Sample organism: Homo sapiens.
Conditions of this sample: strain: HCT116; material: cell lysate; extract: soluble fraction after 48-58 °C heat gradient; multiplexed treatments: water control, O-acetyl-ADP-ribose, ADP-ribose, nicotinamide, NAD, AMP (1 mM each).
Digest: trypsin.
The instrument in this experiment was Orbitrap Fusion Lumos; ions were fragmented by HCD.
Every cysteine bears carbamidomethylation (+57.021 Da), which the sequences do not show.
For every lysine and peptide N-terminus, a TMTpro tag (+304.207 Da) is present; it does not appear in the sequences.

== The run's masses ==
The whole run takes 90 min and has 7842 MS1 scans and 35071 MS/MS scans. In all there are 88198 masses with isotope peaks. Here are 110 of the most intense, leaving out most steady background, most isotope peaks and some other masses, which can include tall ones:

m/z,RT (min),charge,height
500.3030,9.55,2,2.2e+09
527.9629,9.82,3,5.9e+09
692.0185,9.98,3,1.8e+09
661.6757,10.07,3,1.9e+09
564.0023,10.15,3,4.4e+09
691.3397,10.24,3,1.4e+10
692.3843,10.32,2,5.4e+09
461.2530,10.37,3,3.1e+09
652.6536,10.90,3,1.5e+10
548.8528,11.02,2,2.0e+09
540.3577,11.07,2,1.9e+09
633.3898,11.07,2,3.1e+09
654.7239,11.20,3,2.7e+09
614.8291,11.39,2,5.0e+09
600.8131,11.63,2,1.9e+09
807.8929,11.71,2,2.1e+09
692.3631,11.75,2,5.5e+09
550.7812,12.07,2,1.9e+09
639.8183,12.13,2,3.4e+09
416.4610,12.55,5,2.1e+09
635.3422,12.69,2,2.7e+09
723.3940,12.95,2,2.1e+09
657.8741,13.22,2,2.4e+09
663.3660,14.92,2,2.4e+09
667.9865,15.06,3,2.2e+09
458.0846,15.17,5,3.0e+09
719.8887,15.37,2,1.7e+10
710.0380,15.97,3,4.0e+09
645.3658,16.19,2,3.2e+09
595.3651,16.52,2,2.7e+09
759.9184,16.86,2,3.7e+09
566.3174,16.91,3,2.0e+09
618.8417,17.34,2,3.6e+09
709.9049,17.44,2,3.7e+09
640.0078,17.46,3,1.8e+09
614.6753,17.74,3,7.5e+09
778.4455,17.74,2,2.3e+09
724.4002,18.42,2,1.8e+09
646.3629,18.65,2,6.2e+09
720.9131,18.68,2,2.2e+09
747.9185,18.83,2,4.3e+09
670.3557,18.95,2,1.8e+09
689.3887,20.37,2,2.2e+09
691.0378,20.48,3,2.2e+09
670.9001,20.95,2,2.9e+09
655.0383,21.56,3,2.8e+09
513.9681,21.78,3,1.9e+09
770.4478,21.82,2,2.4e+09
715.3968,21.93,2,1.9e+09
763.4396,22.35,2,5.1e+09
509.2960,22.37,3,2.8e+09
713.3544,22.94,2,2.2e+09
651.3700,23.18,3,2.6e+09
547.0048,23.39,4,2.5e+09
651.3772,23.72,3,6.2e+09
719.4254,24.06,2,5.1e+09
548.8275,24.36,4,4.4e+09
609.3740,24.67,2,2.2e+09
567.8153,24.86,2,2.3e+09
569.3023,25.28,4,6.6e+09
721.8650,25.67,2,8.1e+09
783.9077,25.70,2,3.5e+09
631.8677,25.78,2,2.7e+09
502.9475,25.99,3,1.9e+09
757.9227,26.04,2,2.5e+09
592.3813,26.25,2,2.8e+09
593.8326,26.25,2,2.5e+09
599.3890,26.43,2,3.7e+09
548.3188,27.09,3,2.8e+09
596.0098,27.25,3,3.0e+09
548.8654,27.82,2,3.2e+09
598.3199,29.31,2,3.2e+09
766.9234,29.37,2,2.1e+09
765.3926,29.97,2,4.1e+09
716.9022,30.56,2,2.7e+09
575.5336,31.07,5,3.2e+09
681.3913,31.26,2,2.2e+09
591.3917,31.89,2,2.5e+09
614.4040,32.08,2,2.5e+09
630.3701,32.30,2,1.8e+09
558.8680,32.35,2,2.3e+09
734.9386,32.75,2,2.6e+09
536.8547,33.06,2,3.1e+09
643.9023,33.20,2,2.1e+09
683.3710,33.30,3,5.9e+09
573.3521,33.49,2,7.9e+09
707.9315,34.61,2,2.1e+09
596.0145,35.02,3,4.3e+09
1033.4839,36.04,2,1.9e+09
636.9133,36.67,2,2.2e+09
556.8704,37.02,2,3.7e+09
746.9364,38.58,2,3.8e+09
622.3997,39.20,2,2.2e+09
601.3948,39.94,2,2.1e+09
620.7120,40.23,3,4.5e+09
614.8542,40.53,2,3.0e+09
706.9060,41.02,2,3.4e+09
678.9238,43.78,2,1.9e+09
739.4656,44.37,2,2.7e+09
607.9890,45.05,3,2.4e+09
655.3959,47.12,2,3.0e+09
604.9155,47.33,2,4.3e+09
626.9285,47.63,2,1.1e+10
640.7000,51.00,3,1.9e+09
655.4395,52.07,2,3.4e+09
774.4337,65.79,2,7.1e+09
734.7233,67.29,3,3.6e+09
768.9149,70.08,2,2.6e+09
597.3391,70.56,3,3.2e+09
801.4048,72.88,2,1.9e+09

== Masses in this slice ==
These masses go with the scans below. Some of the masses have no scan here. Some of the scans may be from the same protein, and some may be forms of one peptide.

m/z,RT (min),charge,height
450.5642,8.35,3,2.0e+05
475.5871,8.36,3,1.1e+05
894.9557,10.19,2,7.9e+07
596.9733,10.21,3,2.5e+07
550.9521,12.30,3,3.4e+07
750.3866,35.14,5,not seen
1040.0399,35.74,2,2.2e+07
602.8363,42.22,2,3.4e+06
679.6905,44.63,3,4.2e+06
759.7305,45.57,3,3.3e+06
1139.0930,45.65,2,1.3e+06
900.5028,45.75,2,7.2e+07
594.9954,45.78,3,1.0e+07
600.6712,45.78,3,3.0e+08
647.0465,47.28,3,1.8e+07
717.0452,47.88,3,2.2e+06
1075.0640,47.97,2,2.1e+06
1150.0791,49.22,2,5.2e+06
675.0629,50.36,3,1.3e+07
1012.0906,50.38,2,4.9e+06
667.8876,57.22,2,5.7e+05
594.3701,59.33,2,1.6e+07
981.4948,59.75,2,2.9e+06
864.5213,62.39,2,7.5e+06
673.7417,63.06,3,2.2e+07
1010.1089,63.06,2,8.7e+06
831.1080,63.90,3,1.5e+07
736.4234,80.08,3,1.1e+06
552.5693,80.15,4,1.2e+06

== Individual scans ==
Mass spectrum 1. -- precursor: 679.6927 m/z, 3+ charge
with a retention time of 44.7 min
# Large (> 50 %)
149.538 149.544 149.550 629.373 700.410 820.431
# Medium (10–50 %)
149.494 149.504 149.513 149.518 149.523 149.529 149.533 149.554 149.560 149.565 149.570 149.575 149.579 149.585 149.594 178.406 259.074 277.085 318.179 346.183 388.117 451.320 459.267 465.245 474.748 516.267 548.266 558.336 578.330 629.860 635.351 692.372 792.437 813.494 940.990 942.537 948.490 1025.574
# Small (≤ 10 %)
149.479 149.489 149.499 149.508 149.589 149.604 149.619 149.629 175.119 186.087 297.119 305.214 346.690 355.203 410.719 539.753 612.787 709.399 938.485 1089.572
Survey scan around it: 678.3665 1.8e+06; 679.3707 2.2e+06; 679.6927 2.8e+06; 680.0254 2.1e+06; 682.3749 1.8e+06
Call: CLGGQQM[+15.9949]ELAAVINGR
Conf.: 99%
Source protein: Large proline-rich protein BAG6 (BAG6, P46379)
Assignments:
| m/z | ion |
|---|---|
| 175.119 | y1+ |
| 305.214 | cleaved tag |
| 346.183 | y3+ |
| 459.267 | y4+ |
| 465.245 | b1+ |
| 558.336 | y5+ |
| 578.330 | b2+ |
| 629.373 | y6+ |
| 635.351 | b3+ |
| 692.372 | b4+ |
| 700.410 | y7+ |
| 792.437 | a5+ |
| 813.494 | y8+ |
| 820.431 | b5+ |
| 942.537 | y9+ |
| 948.490 | b6+ |
| 1025.574 | y10-CH4SO+ |
| 1089.572 | y10+ |

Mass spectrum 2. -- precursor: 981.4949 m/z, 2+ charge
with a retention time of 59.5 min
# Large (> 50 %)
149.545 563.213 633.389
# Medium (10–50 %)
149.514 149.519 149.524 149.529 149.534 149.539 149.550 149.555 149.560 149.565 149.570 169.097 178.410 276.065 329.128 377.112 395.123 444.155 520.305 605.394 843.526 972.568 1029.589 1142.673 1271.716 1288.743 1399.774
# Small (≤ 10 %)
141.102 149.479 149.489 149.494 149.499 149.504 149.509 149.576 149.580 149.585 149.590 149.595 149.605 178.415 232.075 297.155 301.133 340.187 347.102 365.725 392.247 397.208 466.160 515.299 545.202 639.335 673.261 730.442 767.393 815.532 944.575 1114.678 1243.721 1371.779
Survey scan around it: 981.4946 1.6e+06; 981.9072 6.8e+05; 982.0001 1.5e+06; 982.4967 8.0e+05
Call: SQLPLEGLEQPACDT
Conf.: 99%
Source protein: Serine/threonine-protein kinase MRCK beta (CDC42BPB, Q9Y5S2)
Assignments:
| m/z | ion |
|---|---|
| 141.102 | internal-PA-CO |
| 169.097 | internal-PA |
| 232.075 | internal-AC |
| 276.065 | internal-CD |
| 297.155 | internal-QPA |
| 329.128 | internal-PAC |
| 340.187 | internal-PLE |
| 347.102 | internal-ACD |
| 377.112 | y3-H2O+ |
| 392.247 | b1+ |
| 395.123 | y3+ |
| 397.208 | internal-PLEG |
| 444.155 | internal-PACD |
| 466.160 | y4+ |
| 520.305 | b2+ |
| 545.202 | y5-H2O+ |
| 563.213 | y5+ |
| 605.394 | a3+ |
| 633.389 | b3+ |
| 639.335 | internal-PLEGLE |
| 673.261 | y6-H2O+ |
| 730.442 | b4+ |
| 815.532 | a5+ |
| 843.526 | b5+ |
| 944.575 | a6+ |
| 972.568 | b6+ |
| 1029.589 | b7+ |
| 1114.678 | a8+ |
| 1142.673 | b8+ |
| 1243.721 | a9+ |
| 1271.716 | b9+ |
| 1371.779 | a10+ |
| 1399.774 | b10+ |

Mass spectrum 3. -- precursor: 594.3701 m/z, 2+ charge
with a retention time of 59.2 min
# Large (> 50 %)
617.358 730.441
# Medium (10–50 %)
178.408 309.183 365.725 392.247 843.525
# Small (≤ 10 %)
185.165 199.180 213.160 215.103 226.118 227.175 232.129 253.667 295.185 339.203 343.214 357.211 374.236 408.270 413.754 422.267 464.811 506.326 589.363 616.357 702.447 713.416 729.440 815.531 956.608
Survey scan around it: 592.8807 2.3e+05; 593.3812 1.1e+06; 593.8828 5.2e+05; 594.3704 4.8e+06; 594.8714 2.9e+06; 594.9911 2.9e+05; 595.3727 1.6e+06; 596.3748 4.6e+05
Call: SPQLILVN
Conf.: 99%
Source protein: Ribosome-recycling factor, mitochondrial (MRRF, Q96E11)
Assignments:
| m/z | ion |
|---|---|
| 185.165 | internal-LV-CO |
| 199.180 | internal-LI-CO |
| 213.160 | internal-LV |
| 215.103 | y2-NH3+ |
| 226.118 | internal-PQ |
| 227.175 | internal-LI |
| 232.129 | y2+ |
| 339.203 | internal-PQL |
| 392.247 | b1+ |
| 589.363 | a3+ |
| 617.358 | b3+ |
| 702.447 | a4+ |
| 713.416 | b4-NH3+ |
| 730.441 | b4+ |
| 815.531 | a5+ |
| 843.525 | b5+ |
| 956.608 | b6+ |

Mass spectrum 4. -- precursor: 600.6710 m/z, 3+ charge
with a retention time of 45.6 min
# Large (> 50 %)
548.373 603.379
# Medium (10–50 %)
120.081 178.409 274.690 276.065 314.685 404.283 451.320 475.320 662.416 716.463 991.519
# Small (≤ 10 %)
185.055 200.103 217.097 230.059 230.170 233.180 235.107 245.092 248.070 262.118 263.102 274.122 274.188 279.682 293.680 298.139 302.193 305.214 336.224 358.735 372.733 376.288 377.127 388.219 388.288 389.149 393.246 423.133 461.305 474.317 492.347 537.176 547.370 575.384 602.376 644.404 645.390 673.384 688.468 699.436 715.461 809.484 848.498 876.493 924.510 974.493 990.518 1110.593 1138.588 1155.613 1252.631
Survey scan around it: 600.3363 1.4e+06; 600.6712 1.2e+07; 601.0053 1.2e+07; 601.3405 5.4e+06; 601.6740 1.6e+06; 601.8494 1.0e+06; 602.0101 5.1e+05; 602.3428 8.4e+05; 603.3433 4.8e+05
Call: VAQLCDFNPK
Conf.: 99%
Source protein: Clathrin light chain B (CLTB, P09497)
Assignments:
| m/z | ion |
|---|---|
| 120.081 | imm(F) |
| 200.103 | internal-AQ |
| 235.107 | internal-DF-CO |
| 248.070 | internal-CD-CO |
| 262.118 | internal-FN |
| 263.102 | internal-DF |
| 274.122 | internal-LC |
| 274.690 | y2++ |
| 276.065 | internal-CD |
| 305.214 | cleaved tag |
| 376.288 | a1+ |
| 389.149 | internal-LCD |
| 404.283 | b1+ |
| 423.133 | internal-CDF |
| 451.320 | y1+ |
| 475.320 | b2+ |
| 537.176 | internal-CDFN |
| 548.373 | y2+ |
| 575.384 | a3+ |
| 603.379 | b3+ |
| 644.404 | y3-H2O+ |
| 645.390 | y3-NH3+ |
| 662.416 | y3+ |
| 688.468 | a4+ |
| 699.436 | b4-NH3+ |
| 716.463 | b4+ |
| 809.484 | y4+ |
| 848.498 | a5+ |
| 876.493 | b5+ |
| 924.510 | y5+ |
| 974.493 | b6-NH3+ |
| 991.519 | b6+ |
| 1110.593 | a7+ |
| 1138.588 | b7+ |
| 1252.631 | b8+ |

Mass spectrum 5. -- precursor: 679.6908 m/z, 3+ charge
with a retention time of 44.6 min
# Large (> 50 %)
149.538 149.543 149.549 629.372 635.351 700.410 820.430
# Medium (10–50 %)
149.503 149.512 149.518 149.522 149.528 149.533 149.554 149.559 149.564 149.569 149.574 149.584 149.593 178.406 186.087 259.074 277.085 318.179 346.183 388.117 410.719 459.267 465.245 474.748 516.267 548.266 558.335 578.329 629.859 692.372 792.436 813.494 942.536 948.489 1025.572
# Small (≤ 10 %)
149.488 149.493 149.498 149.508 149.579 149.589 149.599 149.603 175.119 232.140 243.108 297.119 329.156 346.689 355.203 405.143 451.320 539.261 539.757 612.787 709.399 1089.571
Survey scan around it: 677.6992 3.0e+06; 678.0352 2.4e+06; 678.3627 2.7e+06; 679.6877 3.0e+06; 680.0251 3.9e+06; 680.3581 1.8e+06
The same precursor as scan 1 and at about the same time. Shared peaks include that scan's y3+, y4+, y5+, y6+, y7+, y8+, y9+ and y10+.
Call: CLGGQQM[+15.9949]ELAAVINGR
Conf.: 99%
Source protein: Large proline-rich protein BAG6 (BAG6, P46379)
Assignments:
| m/z | ion |
|---|---|
| 175.119 | y1+ |
| 186.087 | internal-GQ |
| 232.140 | y2+ |
| 243.108 | internal-GGQ |
| 259.074 | internal-M[+15.9949]E-H2O |
| 277.085 | internal-M[+15.9949]E |
| 329.156 | y3-NH3+ |
| 346.183 | y3+ |
| 405.143 | internal-QM[+15.9949]E |
| 459.267 | y4+ |
| 465.245 | b1+ |
| 558.335 | y5+ |
| 578.329 | b2+ |
| 629.372 | y6+ |
| 635.351 | b3+ |
| 692.372 | b4+ |
| 700.410 | y7+ |
| 792.436 | a5+ |
| 813.494 | y8+ |
| 820.430 | b5+ |
| 942.536 | y9+ |
| 948.489 | b6+ |
| 1025.572 | y10-CH4SO+ |
| 1089.571 | y10+ |

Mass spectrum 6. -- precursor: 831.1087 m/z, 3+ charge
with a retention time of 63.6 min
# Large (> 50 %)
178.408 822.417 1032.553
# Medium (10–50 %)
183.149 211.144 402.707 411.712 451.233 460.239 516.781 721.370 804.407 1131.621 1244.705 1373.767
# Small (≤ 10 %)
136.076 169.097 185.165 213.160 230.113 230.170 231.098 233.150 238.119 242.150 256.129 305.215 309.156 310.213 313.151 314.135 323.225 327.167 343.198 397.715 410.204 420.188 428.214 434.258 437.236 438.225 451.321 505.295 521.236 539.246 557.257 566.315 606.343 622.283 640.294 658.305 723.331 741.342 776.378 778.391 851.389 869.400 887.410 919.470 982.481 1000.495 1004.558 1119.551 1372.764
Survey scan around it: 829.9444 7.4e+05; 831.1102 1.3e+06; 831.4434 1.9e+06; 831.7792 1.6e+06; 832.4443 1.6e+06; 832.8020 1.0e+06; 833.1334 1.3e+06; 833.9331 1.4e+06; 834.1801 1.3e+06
Call: EATDTPIVIQPASATETTQLT
Conf.: 99%
Source protein: DnaJ homolog subfamily C member 5 (DNAJC5, Q9H3Z4)
Assignments:
| m/z | ion |
|---|---|
| 169.097 | internal-PA |
| 183.149 | internal-PI-CO |
| 185.165 | internal-IV-CO |
| 211.144 | internal-PI |
| 213.160 | internal-IV |
| 230.113 | internal-TQ |
| 231.098 | internal-TE |
| 233.150 | y2+ |
| 238.119 | internal-PAS-H2O |
| 242.150 | internal-IQ |
| 256.129 | internal-PAS |
| 305.215 | cleaved tag |
| 310.213 | internal-PIV |
| 314.135 | internal-DTP |
| 327.167 | internal-PASA |
| 343.198 | y3-H2O+ |
| 428.214 | internal-PASAT |
| 434.258 | b1+ |
| 505.295 | b2+ |
| 557.257 | internal-PASATE |
| 606.343 | b3+ |
| 721.370 | b4+ |
| 804.407 | b5-H2O+ |
| 822.417 | b5+ |
| 919.470 | b6+ |
| 1004.558 | a7+ |
| 1032.553 | b7+ |
| 1119.551 | y11+ |
| 1131.621 | b8+ |
| 1244.705 | b9+ |
| 1372.764 | b10+ |
| 1373.767 | b10+ isotope |

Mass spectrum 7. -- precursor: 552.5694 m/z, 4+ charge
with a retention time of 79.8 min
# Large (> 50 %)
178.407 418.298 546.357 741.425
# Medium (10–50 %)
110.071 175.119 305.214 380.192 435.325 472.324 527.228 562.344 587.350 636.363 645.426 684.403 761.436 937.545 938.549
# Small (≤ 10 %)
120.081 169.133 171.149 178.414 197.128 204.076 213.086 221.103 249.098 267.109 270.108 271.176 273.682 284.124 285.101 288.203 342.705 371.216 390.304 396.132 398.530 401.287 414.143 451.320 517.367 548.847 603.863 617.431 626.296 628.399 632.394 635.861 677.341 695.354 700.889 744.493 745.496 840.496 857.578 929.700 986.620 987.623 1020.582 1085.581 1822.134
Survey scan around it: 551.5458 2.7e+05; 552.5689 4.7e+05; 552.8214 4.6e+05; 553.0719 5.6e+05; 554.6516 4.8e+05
Call: LQVVLEHM[+15.9949]PVGPDAILR
Conf.: 99%
Source protein: Large proline-rich protein BAG6 (BAG6, P46379)
Assignments:
| m/z | ion |
|---|---|
| 110.071 | imm(H) |
| 169.133 | internal-PV-CO |
| 175.119 | y1+ |
| 197.128 | internal-PV |
| 213.086 | internal-PD |
| 249.098 | internal-EH-H2O |
| 267.109 | internal-EH |
| 270.108 | internal-GPD |
| 271.176 | y2-NH3+ |
| 284.124 | internal-PDA |
| 285.101 | internal-HM[+15.9949] |
| 288.203 | y2+ |
| 305.214 | cleaved tag |
| 342.705 | y6++ |
| 371.216 | y7++ |
| 380.192 | internal-LEH |
| 390.304 | a1+ |
| 396.132 | internal-EHM[+15.9949]-H2O |
| 401.287 | y3+ |
| 414.143 | internal-EHM[+15.9949] |
| 418.298 | b1+ |
| 472.324 | y4+ |
| 527.228 | internal-LEHM[+15.9949] |
| 546.357 | b2+ |
| 562.344 | b7++ |
| 587.350 | y5+ |
| 617.431 | a3+ |
| 628.399 | b3-NH3+ |
| 635.861 | b8++ |
| 645.426 | b3+ |
| 684.403 | y6+ |
| 741.425 | y7+ |
| 744.493 | b4+ |
| 840.496 | y8+ |
| 857.578 | b5+ |
| 937.545 | y9+ |
| 938.549 | y9+ isotope |
| 986.620 | b6+ |
| 987.623 | b6+ isotope |
| 1020.582 | y10-CH4SO+ |

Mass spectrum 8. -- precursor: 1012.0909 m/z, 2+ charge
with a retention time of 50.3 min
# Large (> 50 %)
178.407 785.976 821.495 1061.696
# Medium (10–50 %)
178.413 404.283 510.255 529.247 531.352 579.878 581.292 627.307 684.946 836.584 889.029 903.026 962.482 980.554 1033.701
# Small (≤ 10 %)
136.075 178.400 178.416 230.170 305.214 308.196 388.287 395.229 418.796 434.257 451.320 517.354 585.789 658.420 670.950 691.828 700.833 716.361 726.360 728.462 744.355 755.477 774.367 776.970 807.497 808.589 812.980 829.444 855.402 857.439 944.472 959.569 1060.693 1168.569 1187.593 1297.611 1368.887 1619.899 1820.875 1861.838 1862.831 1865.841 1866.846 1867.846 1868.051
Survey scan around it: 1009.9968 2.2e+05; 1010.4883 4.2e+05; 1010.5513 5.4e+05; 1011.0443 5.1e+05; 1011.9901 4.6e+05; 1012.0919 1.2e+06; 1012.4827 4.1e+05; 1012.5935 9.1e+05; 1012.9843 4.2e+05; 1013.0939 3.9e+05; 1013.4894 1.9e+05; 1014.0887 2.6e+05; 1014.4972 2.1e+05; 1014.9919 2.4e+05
Call: VKPQPPLSDAYLS
Conf.: 99%
Source protein: Large proline-rich protein BAG6 (BAG6, P46379)
Assignments:
| m/z | ion |
|---|---|
| 136.075 | imm(Y) |
| 305.214 | cleaved tag |
| 308.196 | internal-PPL |
| 395.229 | internal-PPLS |
| 404.283 | b1+ |
| 510.255 | internal-PPLSD |
| 581.292 | internal-PPLSDA |
| 658.420 | internal-KPQ |
| 684.946 | b7++ |
| 728.462 | b8++ |
| 755.477 | internal-KPQP |
| 776.970 | b9-H2O++ |
| 785.976 | b9++ |
| 808.589 | a2+ |
| 812.980 | b10-NH3++ |
| 821.495 | b10++ |
| 836.584 | b2+ |
| 903.026 | b11++ |
| 944.472 | y9-H2O+ |
| 959.569 | b12++ |
| 962.482 | y9+ |
| 1033.701 | a4+ |
| 1061.696 | b4+ |
| 1187.593 | y11+ |
| 1368.887 | b7+ |
| 1619.899 | y12+ |

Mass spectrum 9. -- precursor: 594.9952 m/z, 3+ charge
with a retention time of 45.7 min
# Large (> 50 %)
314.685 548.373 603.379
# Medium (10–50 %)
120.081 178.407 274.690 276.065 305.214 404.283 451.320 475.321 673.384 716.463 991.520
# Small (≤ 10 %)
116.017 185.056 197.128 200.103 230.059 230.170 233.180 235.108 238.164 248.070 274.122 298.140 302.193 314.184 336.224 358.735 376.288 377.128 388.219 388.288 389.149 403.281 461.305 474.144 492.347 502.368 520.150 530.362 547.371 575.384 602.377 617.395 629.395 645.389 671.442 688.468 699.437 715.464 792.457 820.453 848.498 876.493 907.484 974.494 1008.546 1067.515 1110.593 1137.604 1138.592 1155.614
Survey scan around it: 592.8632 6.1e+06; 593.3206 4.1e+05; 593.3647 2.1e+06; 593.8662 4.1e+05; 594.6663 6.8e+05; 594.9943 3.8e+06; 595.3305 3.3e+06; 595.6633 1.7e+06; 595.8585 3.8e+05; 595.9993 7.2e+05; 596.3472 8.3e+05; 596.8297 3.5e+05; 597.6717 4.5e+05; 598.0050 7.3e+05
Relative to scan 4, the neutral mass is about 17.03 Da lighter. Recurring here: that scan's b3+, b4+, b5+, b6+, b7+, y1+, y2+ and y2++. Shifted by that mass: scan 4's y3+ to 645.389, y4+ to 792.457, y5+ to 907.484.
Call: VAQLCDFN[-17.0265]PK
Conf.: 90%
Source protein: Clathrin light chain B (CLTB, P09497)
Assignments:
| m/z | ion |
|---|---|
| 120.081 | imm(F) |
| 200.103 | internal-AQ |
| 248.070 | internal-CD-CO |
| 274.122 | internal-LC |
| 274.690 | y2++ |
| 276.065 | internal-CD |
| 305.214 | cleaved tag |
| 314.685 | y3-NH3++ |
| 376.288 | a1+ |
| 388.219 | y4-NH3++ |
| 389.149 | internal-LCD |
| 404.283 | b1+ |
| 451.320 | y1+ |
| 475.321 | b2+ |
| 520.150 | internal-CDFN[-17.0265] |
| 530.362 | y2-H2O+ |
| 548.373 | y2+ |
| 575.384 | a3+ |
| 603.379 | b3+ |
| 645.389 | y3+ |
| 688.468 | a4+ |
| 699.437 | b4-NH3+ |
| 716.463 | b4+ |
| 792.457 | y4+ |
| 848.498 | a5+ |
| 876.493 | b5+ |
| 907.484 | y5+ |
| 974.494 | b6-NH3+ |
| 991.520 | b6+ |
| 1067.515 | y6+ |
| 1110.593 | a7+ |
| 1138.592 | b7+ |

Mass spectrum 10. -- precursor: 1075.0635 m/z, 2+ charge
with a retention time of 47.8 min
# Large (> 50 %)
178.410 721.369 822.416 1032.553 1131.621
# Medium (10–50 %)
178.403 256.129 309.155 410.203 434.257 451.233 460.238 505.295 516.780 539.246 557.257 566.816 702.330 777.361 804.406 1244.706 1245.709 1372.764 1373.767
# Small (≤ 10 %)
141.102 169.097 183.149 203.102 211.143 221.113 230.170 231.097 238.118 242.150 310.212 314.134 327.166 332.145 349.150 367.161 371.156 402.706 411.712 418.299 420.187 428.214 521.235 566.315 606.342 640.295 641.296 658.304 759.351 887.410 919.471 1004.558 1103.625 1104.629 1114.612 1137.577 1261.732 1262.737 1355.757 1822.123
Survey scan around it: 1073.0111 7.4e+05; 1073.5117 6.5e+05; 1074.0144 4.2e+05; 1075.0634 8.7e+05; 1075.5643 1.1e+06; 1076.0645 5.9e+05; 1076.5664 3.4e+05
Compared with scan 6, the neutral mass is about 342.19 Da lighter. Recurring here: that scan's b3+, b4+, b5+, b6+, b7+, b8+, b9+ and b10+. Shifted by that mass: scan 6's y11+ to 777.361 (y8+ here).
Call: EATDTPIVIQPASATETT
Conf.: 99%
Source protein: DnaJ homolog subfamily C member 5 (DNAJC5, Q9H3Z4)
Assignments:
| m/z | ion |
|---|---|
| 141.102 | internal-PA-CO |
| 169.097 | internal-PA |
| 183.149 | internal-PI-CO |
| 203.102 | y2-H2O+ |
| 211.143 | internal-PI |
| 221.113 | y2+ |
| 231.097 | internal-TE |
| 238.118 | internal-PAS-H2O |
| 242.150 | internal-IQ |
| 256.129 | internal-PAS |
| 310.212 | internal-PIV |
| 314.134 | internal-DTP |
| 327.166 | internal-PASA |
| 332.145 | y3-H2O+ |
| 428.214 | internal-PASAT |
| 434.257 | b1+ |
| 505.295 | b2+ |
| 557.257 | internal-PASATE |
| 606.342 | b3+ |
| 721.369 | b4+ |
| 759.351 | y8-H2O+ |
| 777.361 | y8+ |
| 804.406 | b5-H2O+ |
| 822.416 | b5+ |
| 887.410 | y9-H2O+ |
| 919.471 | b6+ |
| 1004.558 | a7+ |
| 1032.553 | b7+ |
| 1103.625 | a8+ |
| 1131.621 | b8+ |
| 1244.706 | b9+ |
| 1245.709 | b9+ isotope |
| 1372.764 | b10+ |
| 1373.767 | b10+ isotope |

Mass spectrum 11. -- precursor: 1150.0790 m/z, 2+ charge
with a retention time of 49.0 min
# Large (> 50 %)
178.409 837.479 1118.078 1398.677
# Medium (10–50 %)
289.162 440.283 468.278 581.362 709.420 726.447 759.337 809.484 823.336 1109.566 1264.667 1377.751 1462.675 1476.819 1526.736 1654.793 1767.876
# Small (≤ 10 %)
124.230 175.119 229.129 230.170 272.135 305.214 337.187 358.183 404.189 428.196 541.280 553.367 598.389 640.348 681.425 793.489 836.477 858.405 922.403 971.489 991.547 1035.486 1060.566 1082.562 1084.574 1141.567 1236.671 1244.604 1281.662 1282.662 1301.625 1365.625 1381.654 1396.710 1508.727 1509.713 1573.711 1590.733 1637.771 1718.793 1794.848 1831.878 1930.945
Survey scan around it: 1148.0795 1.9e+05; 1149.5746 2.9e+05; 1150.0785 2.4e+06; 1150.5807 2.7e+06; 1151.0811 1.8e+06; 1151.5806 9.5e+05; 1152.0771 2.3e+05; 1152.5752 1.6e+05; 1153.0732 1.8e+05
Call: YLQQPGCLLVGTNM[+15.9949]DNR
Conf.: 99%
Source protein: Glycerol-3-phosphate phosphatase (PGP, A6NDG6)
Assignments:
| m/z | ion |
|---|---|
| 175.119 | y1+ |
| 272.135 | y2-NH3+ |
| 289.162 | y2+ |
| 305.214 | cleaved tag |
| 404.189 | y3+ |
| 428.196 | internal-PGCL |
| 440.283 | a1+ |
| 468.278 | b1+ |
| 541.280 | internal-PGCLL |
| 553.367 | a2+ |
| 581.362 | b2+ |
| 640.348 | internal-PGCLLV |
| 681.425 | a3+ |
| 709.420 | b3+ |
| 759.337 | y7-CH4SO+ |
| 809.484 | a4+ |
| 823.336 | y7+ |
| 837.479 | b4+ |
| 858.405 | y8-CH4SO+ |
| 922.403 | y8+ |
| 971.489 | y9-CH4SO+ |
| 991.547 | b6+ |
| 1035.486 | y9+ |
| 1084.574 | y10-CH4SO+ |
| 1118.078 | precursor-CH4SO++ |
| 1141.567 | precursor-NH3++ |
| 1236.671 | a8+ |
| 1244.604 | y11-CH4SO+ |
| 1264.667 | b8+ |
| 1301.625 | y12-CH4SO+ |
| 1365.625 | y12+ |
| 1377.751 | b9+ |
| 1398.677 | y13-CH4SO+ |
| 1462.675 | y13+ |
| 1476.819 | b10+ |
| 1526.736 | y14-CH4SO+ |
| 1573.711 | y14-NH3+ |
| 1590.733 | y14+ |
| 1654.793 | y15-CH4SO+ |
| 1718.793 | y15+ |
| 1767.876 | y16-CH4SO+ |
| 1831.878 | y16+ |

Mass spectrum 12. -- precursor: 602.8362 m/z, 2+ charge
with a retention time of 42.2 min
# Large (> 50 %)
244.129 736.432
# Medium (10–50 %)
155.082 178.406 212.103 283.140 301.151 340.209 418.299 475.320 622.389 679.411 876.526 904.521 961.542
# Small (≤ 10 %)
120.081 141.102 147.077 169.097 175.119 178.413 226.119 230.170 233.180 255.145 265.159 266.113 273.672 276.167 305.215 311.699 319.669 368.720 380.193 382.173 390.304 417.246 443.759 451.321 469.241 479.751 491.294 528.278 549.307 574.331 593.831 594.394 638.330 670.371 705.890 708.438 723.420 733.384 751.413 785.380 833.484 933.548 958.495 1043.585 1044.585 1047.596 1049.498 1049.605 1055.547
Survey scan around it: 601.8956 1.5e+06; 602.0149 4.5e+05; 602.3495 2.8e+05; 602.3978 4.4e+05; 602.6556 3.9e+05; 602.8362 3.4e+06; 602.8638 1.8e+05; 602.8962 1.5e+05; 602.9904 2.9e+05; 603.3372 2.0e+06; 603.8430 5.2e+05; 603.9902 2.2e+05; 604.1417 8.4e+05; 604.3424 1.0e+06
Call: LGFGGPAGPGA
Conf.: 99%
Source protein: Glycerol-3-phosphate phosphatase (PGP, A6NDG6)
Assignments:
| m/z | ion |
|---|---|
| 120.081 | imm(F) |
| 141.102 | internal-PA-CO |
| 147.077 | y2+ |
| 155.082 | internal-GP |
| 169.097 | internal-PA |
| 212.103 | internal-GGP |
| 226.119 | y3-H2O+ |
| 244.129 | y3+ |
| 283.140 | y4-H2O+ |
| 301.151 | y4+ |
| 305.215 | cleaved tag |
| 380.193 | internal-PAGPG |
| 390.304 | a1+ |
| 418.299 | b1+ |
| 469.241 | y6+ |
| 475.320 | b2+ |
| 593.831 | precursor-H2O++ |
| 594.394 | a3+ |
| 622.389 | b3+ |
| 679.411 | b4+ |
| 708.438 | a5+ |
| 736.432 | b5+ |
| 833.484 | b6+ |
| 876.526 | a7+ |
| 904.521 | b7+ |
| 933.548 | a8+ |
| 961.542 | b8+ |

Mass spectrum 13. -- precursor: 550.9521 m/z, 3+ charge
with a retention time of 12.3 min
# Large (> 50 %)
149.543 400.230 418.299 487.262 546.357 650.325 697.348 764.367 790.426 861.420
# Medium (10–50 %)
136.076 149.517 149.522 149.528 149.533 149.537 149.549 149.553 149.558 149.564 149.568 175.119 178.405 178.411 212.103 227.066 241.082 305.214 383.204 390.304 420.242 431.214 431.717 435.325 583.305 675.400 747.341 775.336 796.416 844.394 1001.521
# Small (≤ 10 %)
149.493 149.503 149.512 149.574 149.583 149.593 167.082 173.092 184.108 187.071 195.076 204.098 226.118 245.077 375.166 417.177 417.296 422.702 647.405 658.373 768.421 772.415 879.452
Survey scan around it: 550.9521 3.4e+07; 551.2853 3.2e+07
Call: LQEDPNYSPQR
Conf.: 99%
Source protein: Large proline-rich protein BAG6 (BAG6, P46379)
Assignments:
| m/z | ion |
|---|---|
| 136.076 | imm(Y) |
| 175.119 | y1+ |
| 184.108 | internal-PN-CO |
| 212.103 | internal-PN |
| 226.118 | internal-PQ |
| 227.066 | internal-ED-H2O |
| 245.077 | internal-ED |
| 305.214 | cleaved tag |
| 375.166 | internal-PNY |
| 383.204 | y3-NH3+ |
| 390.304 | a1+ |
| 400.230 | y3+ |
| 418.299 | b1+ |
| 422.702 | y7-NH3++ |
| 431.214 | y7++ |
| 487.262 | y4+ |
| 546.357 | b2+ |
| 647.405 | a3+ |
| 650.325 | y5+ |
| 658.373 | b3-NH3+ |
| 675.400 | b3+ |
| 747.341 | y6-NH3+ |
| 764.367 | y6+ |
| 772.415 | b4-H2O+ |
| 790.426 | b4+ |
| 844.394 | y7-NH3+ |
| 861.420 | y7+ |
| 1001.521 | b6+ |

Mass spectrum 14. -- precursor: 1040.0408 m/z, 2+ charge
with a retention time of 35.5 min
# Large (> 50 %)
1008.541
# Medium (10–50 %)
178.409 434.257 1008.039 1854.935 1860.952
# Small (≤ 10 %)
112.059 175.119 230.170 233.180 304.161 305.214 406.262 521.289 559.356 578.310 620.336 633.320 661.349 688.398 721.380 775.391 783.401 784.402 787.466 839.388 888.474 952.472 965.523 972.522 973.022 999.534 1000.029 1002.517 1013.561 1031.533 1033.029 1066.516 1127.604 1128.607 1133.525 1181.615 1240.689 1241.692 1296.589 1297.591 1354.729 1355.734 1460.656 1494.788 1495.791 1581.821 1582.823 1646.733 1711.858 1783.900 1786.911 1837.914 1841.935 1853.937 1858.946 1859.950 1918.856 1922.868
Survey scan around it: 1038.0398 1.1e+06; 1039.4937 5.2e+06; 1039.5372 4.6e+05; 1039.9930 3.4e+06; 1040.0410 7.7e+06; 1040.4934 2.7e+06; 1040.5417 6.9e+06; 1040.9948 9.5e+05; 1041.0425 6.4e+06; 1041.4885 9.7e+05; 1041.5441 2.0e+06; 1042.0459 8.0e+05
Call: ESGM[+15.9949]NLNPEVEGTLIR
Conf.: 99%
Source protein: Ribosome-recycling factor, mitochondrial (MRRF, Q96E11)
Assignments:
| m/z | ion |
|---|---|
| 175.119 | y1+ |
| 305.214 | cleaved tag |
| 406.262 | a1+ |
| 434.257 | b1+ |
| 521.289 | b2+ |
| 559.356 | y5+ |
| 578.310 | b3+ |
| 661.349 | b4-CH4SO+ |
| 688.398 | y6+ |
| 775.391 | b5-CH4SO+ |
| 787.466 | y7+ |
| 839.388 | b5+ |
| 888.474 | b6-CH4SO+ |
| 952.472 | b6+ |
| 1002.517 | b7-CH4SO+ |
| 1008.039 | precursor-CH4SO++ |
| 1013.561 | y9+ |
| 1031.533 | precursor-NH3++ |
| 1066.516 | b7+ |
| 1127.604 | y10+ |
| 1128.607 | y10+ isotope |
| 1240.689 | y11+ |
| 1241.692 | y11+ isotope |
| 1354.729 | y12+ |
| 1494.788 | y14-CH4SO+ |
| 1495.791 | y14-CH4SO+ isotope |
| 1581.821 | y15-CH4SO+ |

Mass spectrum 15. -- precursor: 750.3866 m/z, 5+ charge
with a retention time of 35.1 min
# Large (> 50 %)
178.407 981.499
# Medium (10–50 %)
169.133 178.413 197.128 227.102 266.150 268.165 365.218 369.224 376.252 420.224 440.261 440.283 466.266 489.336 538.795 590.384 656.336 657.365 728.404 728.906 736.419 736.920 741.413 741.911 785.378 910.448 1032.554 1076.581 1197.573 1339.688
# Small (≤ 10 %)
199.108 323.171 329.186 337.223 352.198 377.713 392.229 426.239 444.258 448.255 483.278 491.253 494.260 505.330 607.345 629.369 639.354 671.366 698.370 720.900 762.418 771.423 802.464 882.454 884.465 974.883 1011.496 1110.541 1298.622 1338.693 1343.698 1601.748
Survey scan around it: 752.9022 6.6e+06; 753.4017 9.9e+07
Call: HSQPPPQPPAVTPEPVALSSQTSEPVESEAPPR
Conf.: 99%
Source protein: Large proline-rich protein BAG6 (BAG6, P46379)
Assignments:
| m/z | ion |
|---|---|
| 169.133 | internal-PV-CO |
| 197.128 | internal-PV |
| 199.108 | internal-TP |
| 227.102 | internal-PE |
| 266.150 | internal-PPA |
| 268.165 | internal-PAV |
| 323.171 | internal-QPP |
| 329.186 | b3++ |
| 352.198 | y3-NH3+ |
| 365.218 | internal-PPAV |
| 369.224 | y3+ |
| 377.713 | b4++ |
| 420.224 | internal-QPPP |
| 426.239 | b5++ |
| 440.261 | y4+ |
| 466.266 | internal-PPAVT |
| 491.253 | y9++ |
| 494.260 | internal-PEPVA |
| 538.795 | b7++ |
| 607.345 | internal-PEPVAL |
| 629.369 | a3+ |
| 639.354 | b3-H2O+ |
| 656.336 | y6+ |
| 657.365 | b3+ |
| 671.366 | b10++ |
| 720.900 | b11++ |
| 762.418 | b12-H2O++ |
| 771.423 | b12++ |
| 785.378 | y7+ |
| 981.499 | y9+ |
| 1076.581 | b7+ |
| 1110.541 | y10+ |
| 1197.573 | y11+ |
| 1298.622 | y12+ |

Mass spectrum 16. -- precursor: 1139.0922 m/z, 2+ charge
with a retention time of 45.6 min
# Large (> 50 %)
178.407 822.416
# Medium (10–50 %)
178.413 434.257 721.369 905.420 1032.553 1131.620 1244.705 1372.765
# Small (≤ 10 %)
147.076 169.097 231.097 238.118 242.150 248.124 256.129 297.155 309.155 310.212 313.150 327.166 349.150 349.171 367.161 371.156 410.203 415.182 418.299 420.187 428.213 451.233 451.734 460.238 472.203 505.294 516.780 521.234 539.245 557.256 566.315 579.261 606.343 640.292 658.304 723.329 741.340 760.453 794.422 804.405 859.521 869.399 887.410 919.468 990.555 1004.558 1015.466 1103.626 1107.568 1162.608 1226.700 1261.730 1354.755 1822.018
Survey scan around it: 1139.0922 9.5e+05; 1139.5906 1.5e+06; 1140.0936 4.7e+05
Relative to scan 10, this peptide measures about 128.06 Da heavier. Recurring here: that scan's b3+, b4+, b5+, b6+, b7+, b8+, b9+ and b10+. Moved by the same mass: that scan's y2+ to 349.171 (y3+ here), y8+ to 905.420 (y9+ here).
Call: EATDTPIVIQPASATETTQ
Conf.: 99%
Source protein: DnaJ homolog subfamily C member 5 (DNAJC5, Q9H3Z4)
Assignments:
| m/z | ion |
|---|---|
| 147.076 | y1+ |
| 169.097 | internal-PA |
| 231.097 | y2-NH3+ |
| 238.118 | internal-PAS-H2O |
| 242.150 | internal-IQ |
| 248.124 | y2+ |
| 256.129 | internal-PAS |
| 297.155 | internal-QPA |
| 310.212 | internal-PIV |
| 327.166 | internal-PASA |
| 349.171 | y3+ |
| 415.182 | internal-TDTP |
| 428.213 | internal-PASAT |
| 434.257 | b1+ |
| 505.294 | b2+ |
| 557.256 | internal-PASATE |
| 579.261 | y5+ |
| 606.343 | b3+ |
| 721.369 | b4+ |
| 794.422 | a5+ |
| 804.405 | b5-H2O+ |
| 822.416 | b5+ |
| 887.410 | y9-H2O+ |
| 905.420 | y9+ |
| 919.468 | b6+ |
| 1004.558 | a7+ |
| 1015.466 | y10-H2O+ |
| 1032.553 | b7+ |
| 1103.626 | a8+ |
| 1131.620 | b8+ |
| 1226.700 | b9-H2O+ |
| 1244.705 | b9+ |
| 1354.755 | b10-H2O+ |
| 1372.765 | b10+ |

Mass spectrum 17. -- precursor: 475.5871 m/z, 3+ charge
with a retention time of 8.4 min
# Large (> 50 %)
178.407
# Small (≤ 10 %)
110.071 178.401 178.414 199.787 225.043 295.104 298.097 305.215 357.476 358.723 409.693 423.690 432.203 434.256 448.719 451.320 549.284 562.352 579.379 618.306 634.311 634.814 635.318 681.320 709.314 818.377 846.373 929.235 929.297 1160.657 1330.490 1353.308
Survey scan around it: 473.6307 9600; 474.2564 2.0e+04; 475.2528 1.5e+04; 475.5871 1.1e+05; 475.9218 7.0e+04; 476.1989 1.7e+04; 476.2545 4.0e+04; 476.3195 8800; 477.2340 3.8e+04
Call: unassigned

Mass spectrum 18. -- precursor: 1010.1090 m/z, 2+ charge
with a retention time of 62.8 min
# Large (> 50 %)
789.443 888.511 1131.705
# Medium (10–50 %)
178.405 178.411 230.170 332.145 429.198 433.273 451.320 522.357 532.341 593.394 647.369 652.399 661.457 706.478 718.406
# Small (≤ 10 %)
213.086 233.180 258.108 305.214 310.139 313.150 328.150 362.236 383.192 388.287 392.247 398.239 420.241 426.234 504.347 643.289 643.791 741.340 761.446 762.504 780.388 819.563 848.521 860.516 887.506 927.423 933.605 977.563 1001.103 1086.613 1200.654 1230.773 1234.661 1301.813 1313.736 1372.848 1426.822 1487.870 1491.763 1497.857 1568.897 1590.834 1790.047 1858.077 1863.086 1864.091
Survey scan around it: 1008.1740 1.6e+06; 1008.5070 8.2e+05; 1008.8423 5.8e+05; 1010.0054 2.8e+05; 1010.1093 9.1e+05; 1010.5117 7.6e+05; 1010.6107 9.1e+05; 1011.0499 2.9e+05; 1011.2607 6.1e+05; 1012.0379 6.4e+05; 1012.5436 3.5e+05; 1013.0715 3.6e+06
Call: GAVDAAVPTNIIAAK
Conf.: 99%
Source protein: V-type proton ATPase subunit H (ATP6V1H, Q9UI12)
Assignments:
| m/z | ion |
|---|---|
| 258.108 | internal-DAA |
| 305.214 | cleaved tag |
| 313.150 | internal-PTN |
| 362.236 | b1+ |
| 426.234 | internal-PTNI |
| 433.273 | b2+ |
| 451.320 | y1+ |
| 504.347 | a3+ |
| 522.357 | y2+ |
| 532.341 | b3+ |
| 593.394 | y3+ |
| 647.369 | b4+ |
| 706.478 | y4+ |
| 718.406 | b5+ |
| 761.446 | a6+ |
| 789.443 | b6+ |
| 819.563 | y5+ |
| 860.516 | a7+ |
| 888.511 | b7+ |
| 933.605 | y6+ |
| 1001.103 | precursor-H2O++ |
| 1086.613 | b9+ |
| 1131.705 | y8+ |
| 1200.654 | b10+ |
| 1230.773 | y9+ |
| 1301.813 | y10+ |
| 1313.736 | b11+ |
| 1372.848 | y11+ |
| 1426.822 | b12+ |
| 1487.870 | y12+ |
| 1497.857 | b13+ |
| 1568.897 | b14+ |

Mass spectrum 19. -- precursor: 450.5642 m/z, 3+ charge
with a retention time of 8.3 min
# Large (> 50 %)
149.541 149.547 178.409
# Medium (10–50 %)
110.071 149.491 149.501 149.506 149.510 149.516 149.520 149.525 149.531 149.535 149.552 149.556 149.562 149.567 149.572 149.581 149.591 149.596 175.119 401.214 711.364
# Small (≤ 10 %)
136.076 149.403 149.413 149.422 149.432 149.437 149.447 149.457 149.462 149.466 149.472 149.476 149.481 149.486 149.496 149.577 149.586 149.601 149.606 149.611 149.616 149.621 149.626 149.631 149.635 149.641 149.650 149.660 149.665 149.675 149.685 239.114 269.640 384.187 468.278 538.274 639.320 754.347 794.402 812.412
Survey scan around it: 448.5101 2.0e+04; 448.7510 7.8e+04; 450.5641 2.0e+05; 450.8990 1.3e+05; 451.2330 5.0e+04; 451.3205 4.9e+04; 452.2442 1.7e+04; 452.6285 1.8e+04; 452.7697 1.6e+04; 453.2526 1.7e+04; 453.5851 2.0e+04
Call: YQDTHPER
Conf.: 99%
Source protein: Mannose-1-phosphate guanylyltransferase regulatory subunit alpha (GMPPA, Q96IJ6)
Assignments:
| m/z | ion |
|---|---|
| 110.071 | imm(H) |
| 136.076 | imm(Y) |
| 175.119 | y1+ |
| 269.640 | y4++ |
| 384.187 | y3-NH3+ |
| 401.214 | y3+ |
| 468.278 | b1+ |
| 538.274 | y4+ |
| 639.320 | y5+ |
| 711.364 | b3+ |
| 754.347 | y6+ |
| 794.402 | b4-H2O+ |
| 812.412 | b4+ |

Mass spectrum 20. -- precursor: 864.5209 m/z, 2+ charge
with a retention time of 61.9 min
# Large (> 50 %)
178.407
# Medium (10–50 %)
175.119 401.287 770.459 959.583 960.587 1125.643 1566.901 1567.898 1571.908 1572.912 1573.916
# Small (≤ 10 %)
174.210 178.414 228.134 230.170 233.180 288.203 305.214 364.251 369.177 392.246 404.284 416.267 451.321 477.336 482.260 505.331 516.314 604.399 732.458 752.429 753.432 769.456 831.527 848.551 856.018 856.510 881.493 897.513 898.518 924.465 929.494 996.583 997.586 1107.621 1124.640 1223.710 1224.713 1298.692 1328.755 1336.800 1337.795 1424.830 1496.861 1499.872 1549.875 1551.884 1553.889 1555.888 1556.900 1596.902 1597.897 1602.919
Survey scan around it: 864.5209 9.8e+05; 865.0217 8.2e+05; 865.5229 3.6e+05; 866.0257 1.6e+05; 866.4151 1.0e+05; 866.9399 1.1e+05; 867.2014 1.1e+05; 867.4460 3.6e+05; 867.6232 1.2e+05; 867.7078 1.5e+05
Call: SLVQVQPGVDIIR
Conf.: 99%
Source protein: Large proline-rich protein BAG6 (BAG6, P46379)
Assignments:
| m/z | ion |
|---|---|
| 175.119 | y1+ |
| 288.203 | y2+ |
| 305.214 | cleaved tag |
| 364.251 | a1+ |
| 369.177 | internal-PGVD |
| 392.246 | b1+ |
| 401.287 | y3+ |
| 477.336 | a2+ |
| 482.260 | internal-PGVDI |
| 505.331 | b2+ |
| 516.314 | y4+ |
| 604.399 | b3+ |
| 732.458 | b4+ |
| 752.429 | y7-NH3+ |
| 769.456 | y7+ |
| 831.527 | b5+ |
| 897.513 | y8+ |
| 898.518 | y8+ isotope |
| 959.583 | b6+ |
| 960.587 | b6+ isotope |
| 996.583 | y9+ |
| 1107.621 | y10-NH3+ |
| 1124.640 | y10+ |
| 1223.710 | y11+ |
| 1336.800 | y12+ |

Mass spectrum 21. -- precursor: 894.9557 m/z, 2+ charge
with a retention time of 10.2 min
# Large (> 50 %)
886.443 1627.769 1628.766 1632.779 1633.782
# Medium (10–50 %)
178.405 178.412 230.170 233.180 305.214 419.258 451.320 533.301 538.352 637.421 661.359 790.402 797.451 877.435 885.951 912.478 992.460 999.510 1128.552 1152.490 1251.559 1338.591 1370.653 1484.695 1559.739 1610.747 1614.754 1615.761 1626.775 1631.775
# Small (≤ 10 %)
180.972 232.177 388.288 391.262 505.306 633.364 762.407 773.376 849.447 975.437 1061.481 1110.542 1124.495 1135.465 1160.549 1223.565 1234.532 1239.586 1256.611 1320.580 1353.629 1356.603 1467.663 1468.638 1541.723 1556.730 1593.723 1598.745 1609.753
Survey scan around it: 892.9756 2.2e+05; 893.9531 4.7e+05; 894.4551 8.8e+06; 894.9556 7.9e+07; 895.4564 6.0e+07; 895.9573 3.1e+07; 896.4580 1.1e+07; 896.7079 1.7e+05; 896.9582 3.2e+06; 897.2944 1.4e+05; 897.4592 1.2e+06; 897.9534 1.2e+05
Call: NNQESDCVSK
Conf.: 99%
Source protein: Glycerol-3-phosphate phosphatase (PGP, A6NDG6)
Assignments:
| m/z | ion |
|---|---|
| 305.214 | cleaved tag |
| 391.262 | a1+ |
| 419.258 | b1+ |
| 451.320 | y1+ |
| 505.306 | a2+ |
| 533.301 | b2+ |
| 538.352 | y2+ |
| 633.364 | a3+ |
| 637.421 | y3+ |
| 661.359 | b3+ |
| 762.407 | a4+ |
| 773.376 | b4-NH3+ |
| 790.402 | b4+ |
| 797.451 | y4+ |
| 877.435 | b5+ |
| 885.951 | precursor-H2O++ |
| 886.443 | precursor-NH3++ |
| 912.478 | y5+ |
| 975.437 | b6-NH3+ |
| 992.460 | b6+ |
| 999.510 | y6+ |
| 1110.542 | y7-H2O+ |
| 1124.495 | a7+ |
| 1128.552 | y7+ |
| 1135.465 | b7-NH3+ |
| 1152.490 | b7+ |
| 1223.565 | a8+ |
| 1234.532 | b8-NH3+ |
| 1239.586 | y8-NH3+ |
| 1251.559 | b8+ |
| 1256.611 | y8+ |
| 1320.580 | b9-H2O+ |
| 1338.591 | b9+ |
| 1353.629 | y9-NH3+ |
| 1370.653 | y9+ |

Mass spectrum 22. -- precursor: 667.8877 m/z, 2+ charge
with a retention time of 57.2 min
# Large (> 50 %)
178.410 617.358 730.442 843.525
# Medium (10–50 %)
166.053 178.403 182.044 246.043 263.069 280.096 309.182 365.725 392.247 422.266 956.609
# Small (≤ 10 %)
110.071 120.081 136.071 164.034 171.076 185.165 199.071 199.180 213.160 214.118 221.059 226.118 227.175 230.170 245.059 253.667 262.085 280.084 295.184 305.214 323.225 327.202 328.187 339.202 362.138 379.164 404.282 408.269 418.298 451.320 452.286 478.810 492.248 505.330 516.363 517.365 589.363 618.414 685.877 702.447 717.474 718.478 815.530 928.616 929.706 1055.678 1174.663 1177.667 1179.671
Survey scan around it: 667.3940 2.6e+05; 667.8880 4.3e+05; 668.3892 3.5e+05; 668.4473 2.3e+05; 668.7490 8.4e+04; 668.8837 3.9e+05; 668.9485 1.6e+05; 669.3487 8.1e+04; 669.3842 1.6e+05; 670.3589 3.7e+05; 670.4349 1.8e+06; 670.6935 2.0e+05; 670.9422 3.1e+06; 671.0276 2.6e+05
Against scan 3, the neutral mass is about 147.04 Da heavier. Shared peaks include that scan's b1+, b3+, b4+, b5+ and b6+. Moved by the same mass: scan 3's y2+ to 379.164 (y3+ here).
Call: SPQLILVNM[+15.9949]
Conf.: 99%
Source protein: Ribosome-recycling factor, mitochondrial (MRRF, Q96E11)
Assignments:
| m/z | ion |
|---|---|
| 166.053 | y1+ |
| 185.165 | internal-LV-CO |
| 199.180 | internal-LI-CO |
| 213.160 | internal-LV |
| 214.118 | internal-VN |
| 226.118 | internal-PQ |
| 227.175 | internal-LI |
| 262.085 | y2-H2O+ |
| 263.069 | y2-NH3+ |
| 280.096 | y2+ |
| 305.214 | cleaved tag |
| 327.202 | internal-LVN |
| 339.202 | internal-PQL |
| 362.138 | y3-NH3+ |
| 379.164 | y3+ |
| 392.247 | b1+ |
| 452.286 | internal-PQLI |
| 492.248 | y4+ |
| 589.363 | a3+ |
| 617.358 | b3+ |
| 702.447 | a4+ |
| 730.442 | b4+ |
| 815.530 | a5+ |
| 843.525 | b5+ |
| 928.616 | a6+ |
| 956.609 | b6+ |
| 1055.678 | b7+ |

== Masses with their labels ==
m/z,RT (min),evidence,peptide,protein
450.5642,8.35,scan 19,YQDTHPER,GMPPA
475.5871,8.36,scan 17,unknown,-
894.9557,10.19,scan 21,NNQESDCVSK,PGP
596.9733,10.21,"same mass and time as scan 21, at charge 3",NNQESDCVSK,PGP
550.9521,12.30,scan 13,LQEDPNYSPQR,BAG6
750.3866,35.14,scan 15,HSQPPPQPPAVTPEPVALSSQTSEPVESEAPPR,BAG6
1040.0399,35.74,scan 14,ESGM[+15.9949]NLNPEVEGTLIR,MRRF
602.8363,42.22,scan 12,LGFGGPAGPGA,PGP
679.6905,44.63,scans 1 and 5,CLGGQQM[+15.9949]ELAAVINGR,BAG6
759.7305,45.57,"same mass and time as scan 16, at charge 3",EATDTPIVIQPASATETTQ,DNAJC5
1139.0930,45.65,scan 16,EATDTPIVIQPASATETTQ,DNAJC5
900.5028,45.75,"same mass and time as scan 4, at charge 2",VAQLCDFNPK,CLTB
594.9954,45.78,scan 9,VAQLCDFN[-17.0265]PK,CLTB
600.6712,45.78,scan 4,VAQLCDFNPK,CLTB
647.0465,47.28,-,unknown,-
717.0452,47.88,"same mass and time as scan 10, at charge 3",EATDTPIVIQPASATETT,DNAJC5
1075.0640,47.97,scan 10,EATDTPIVIQPASATETT,DNAJC5
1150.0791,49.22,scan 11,YLQQPGCLLVGTNM[+15.9949]DNR,PGP
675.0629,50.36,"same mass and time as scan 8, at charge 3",VKPQPPLSDAYLS,BAG6
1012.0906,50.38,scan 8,VKPQPPLSDAYLS,BAG6
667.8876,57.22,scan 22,SPQLILVNM[+15.9949],MRRF
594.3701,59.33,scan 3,SPQLILVN,MRRF
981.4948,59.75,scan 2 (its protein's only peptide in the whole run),SQLPLEGLEQPACDT,CDC42BPB (rests on one peptide)
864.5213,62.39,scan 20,SLVQVQPGVDIIR,BAG6
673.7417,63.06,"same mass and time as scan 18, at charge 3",GAVDAAVPTNIIAAK,ATP6V1H
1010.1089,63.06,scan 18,GAVDAAVPTNIIAAK,ATP6V1H
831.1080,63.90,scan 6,EATDTPIVIQPASATETTQLT,DNAJC5
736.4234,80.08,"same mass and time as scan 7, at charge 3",LQVVLEHM[+15.9949]PVGPDAILR,BAG6
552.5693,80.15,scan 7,LQVVLEHM[+15.9949]PVGPDAILR,BAG6

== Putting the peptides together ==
- Scans 1, 5, 7, 8, 13, 15 and 20: 6 peptides of Large proline-rich protein BAG6 (BAG6, P46379). These scans cover residues 199-231, 824-836, 883-898, 922-938, 1032-1044 and 1110-1120 of its 1132 residues.
- Scans 3, 14 and 22: 3 peptides of Ribosome-recycling factor, mitochondrial (MRRF, Q96E11). These scans cover residues 140-148 and 164-179 of its 262 residues.
- Scans 6, 10 and 16: 3 peptides of DnaJ homolog subfamily C member 5 (DNAJC5, Q9H3Z4). These scans cover residues 165-185 of its 198 residues.
- Scans 11, 12 and 21: 3 peptides of Glycerol-3-phosphate phosphatase (PGP, A6NDG6). These scans cover residues 84-94, 187-203 and 291-300 of its 321 residues.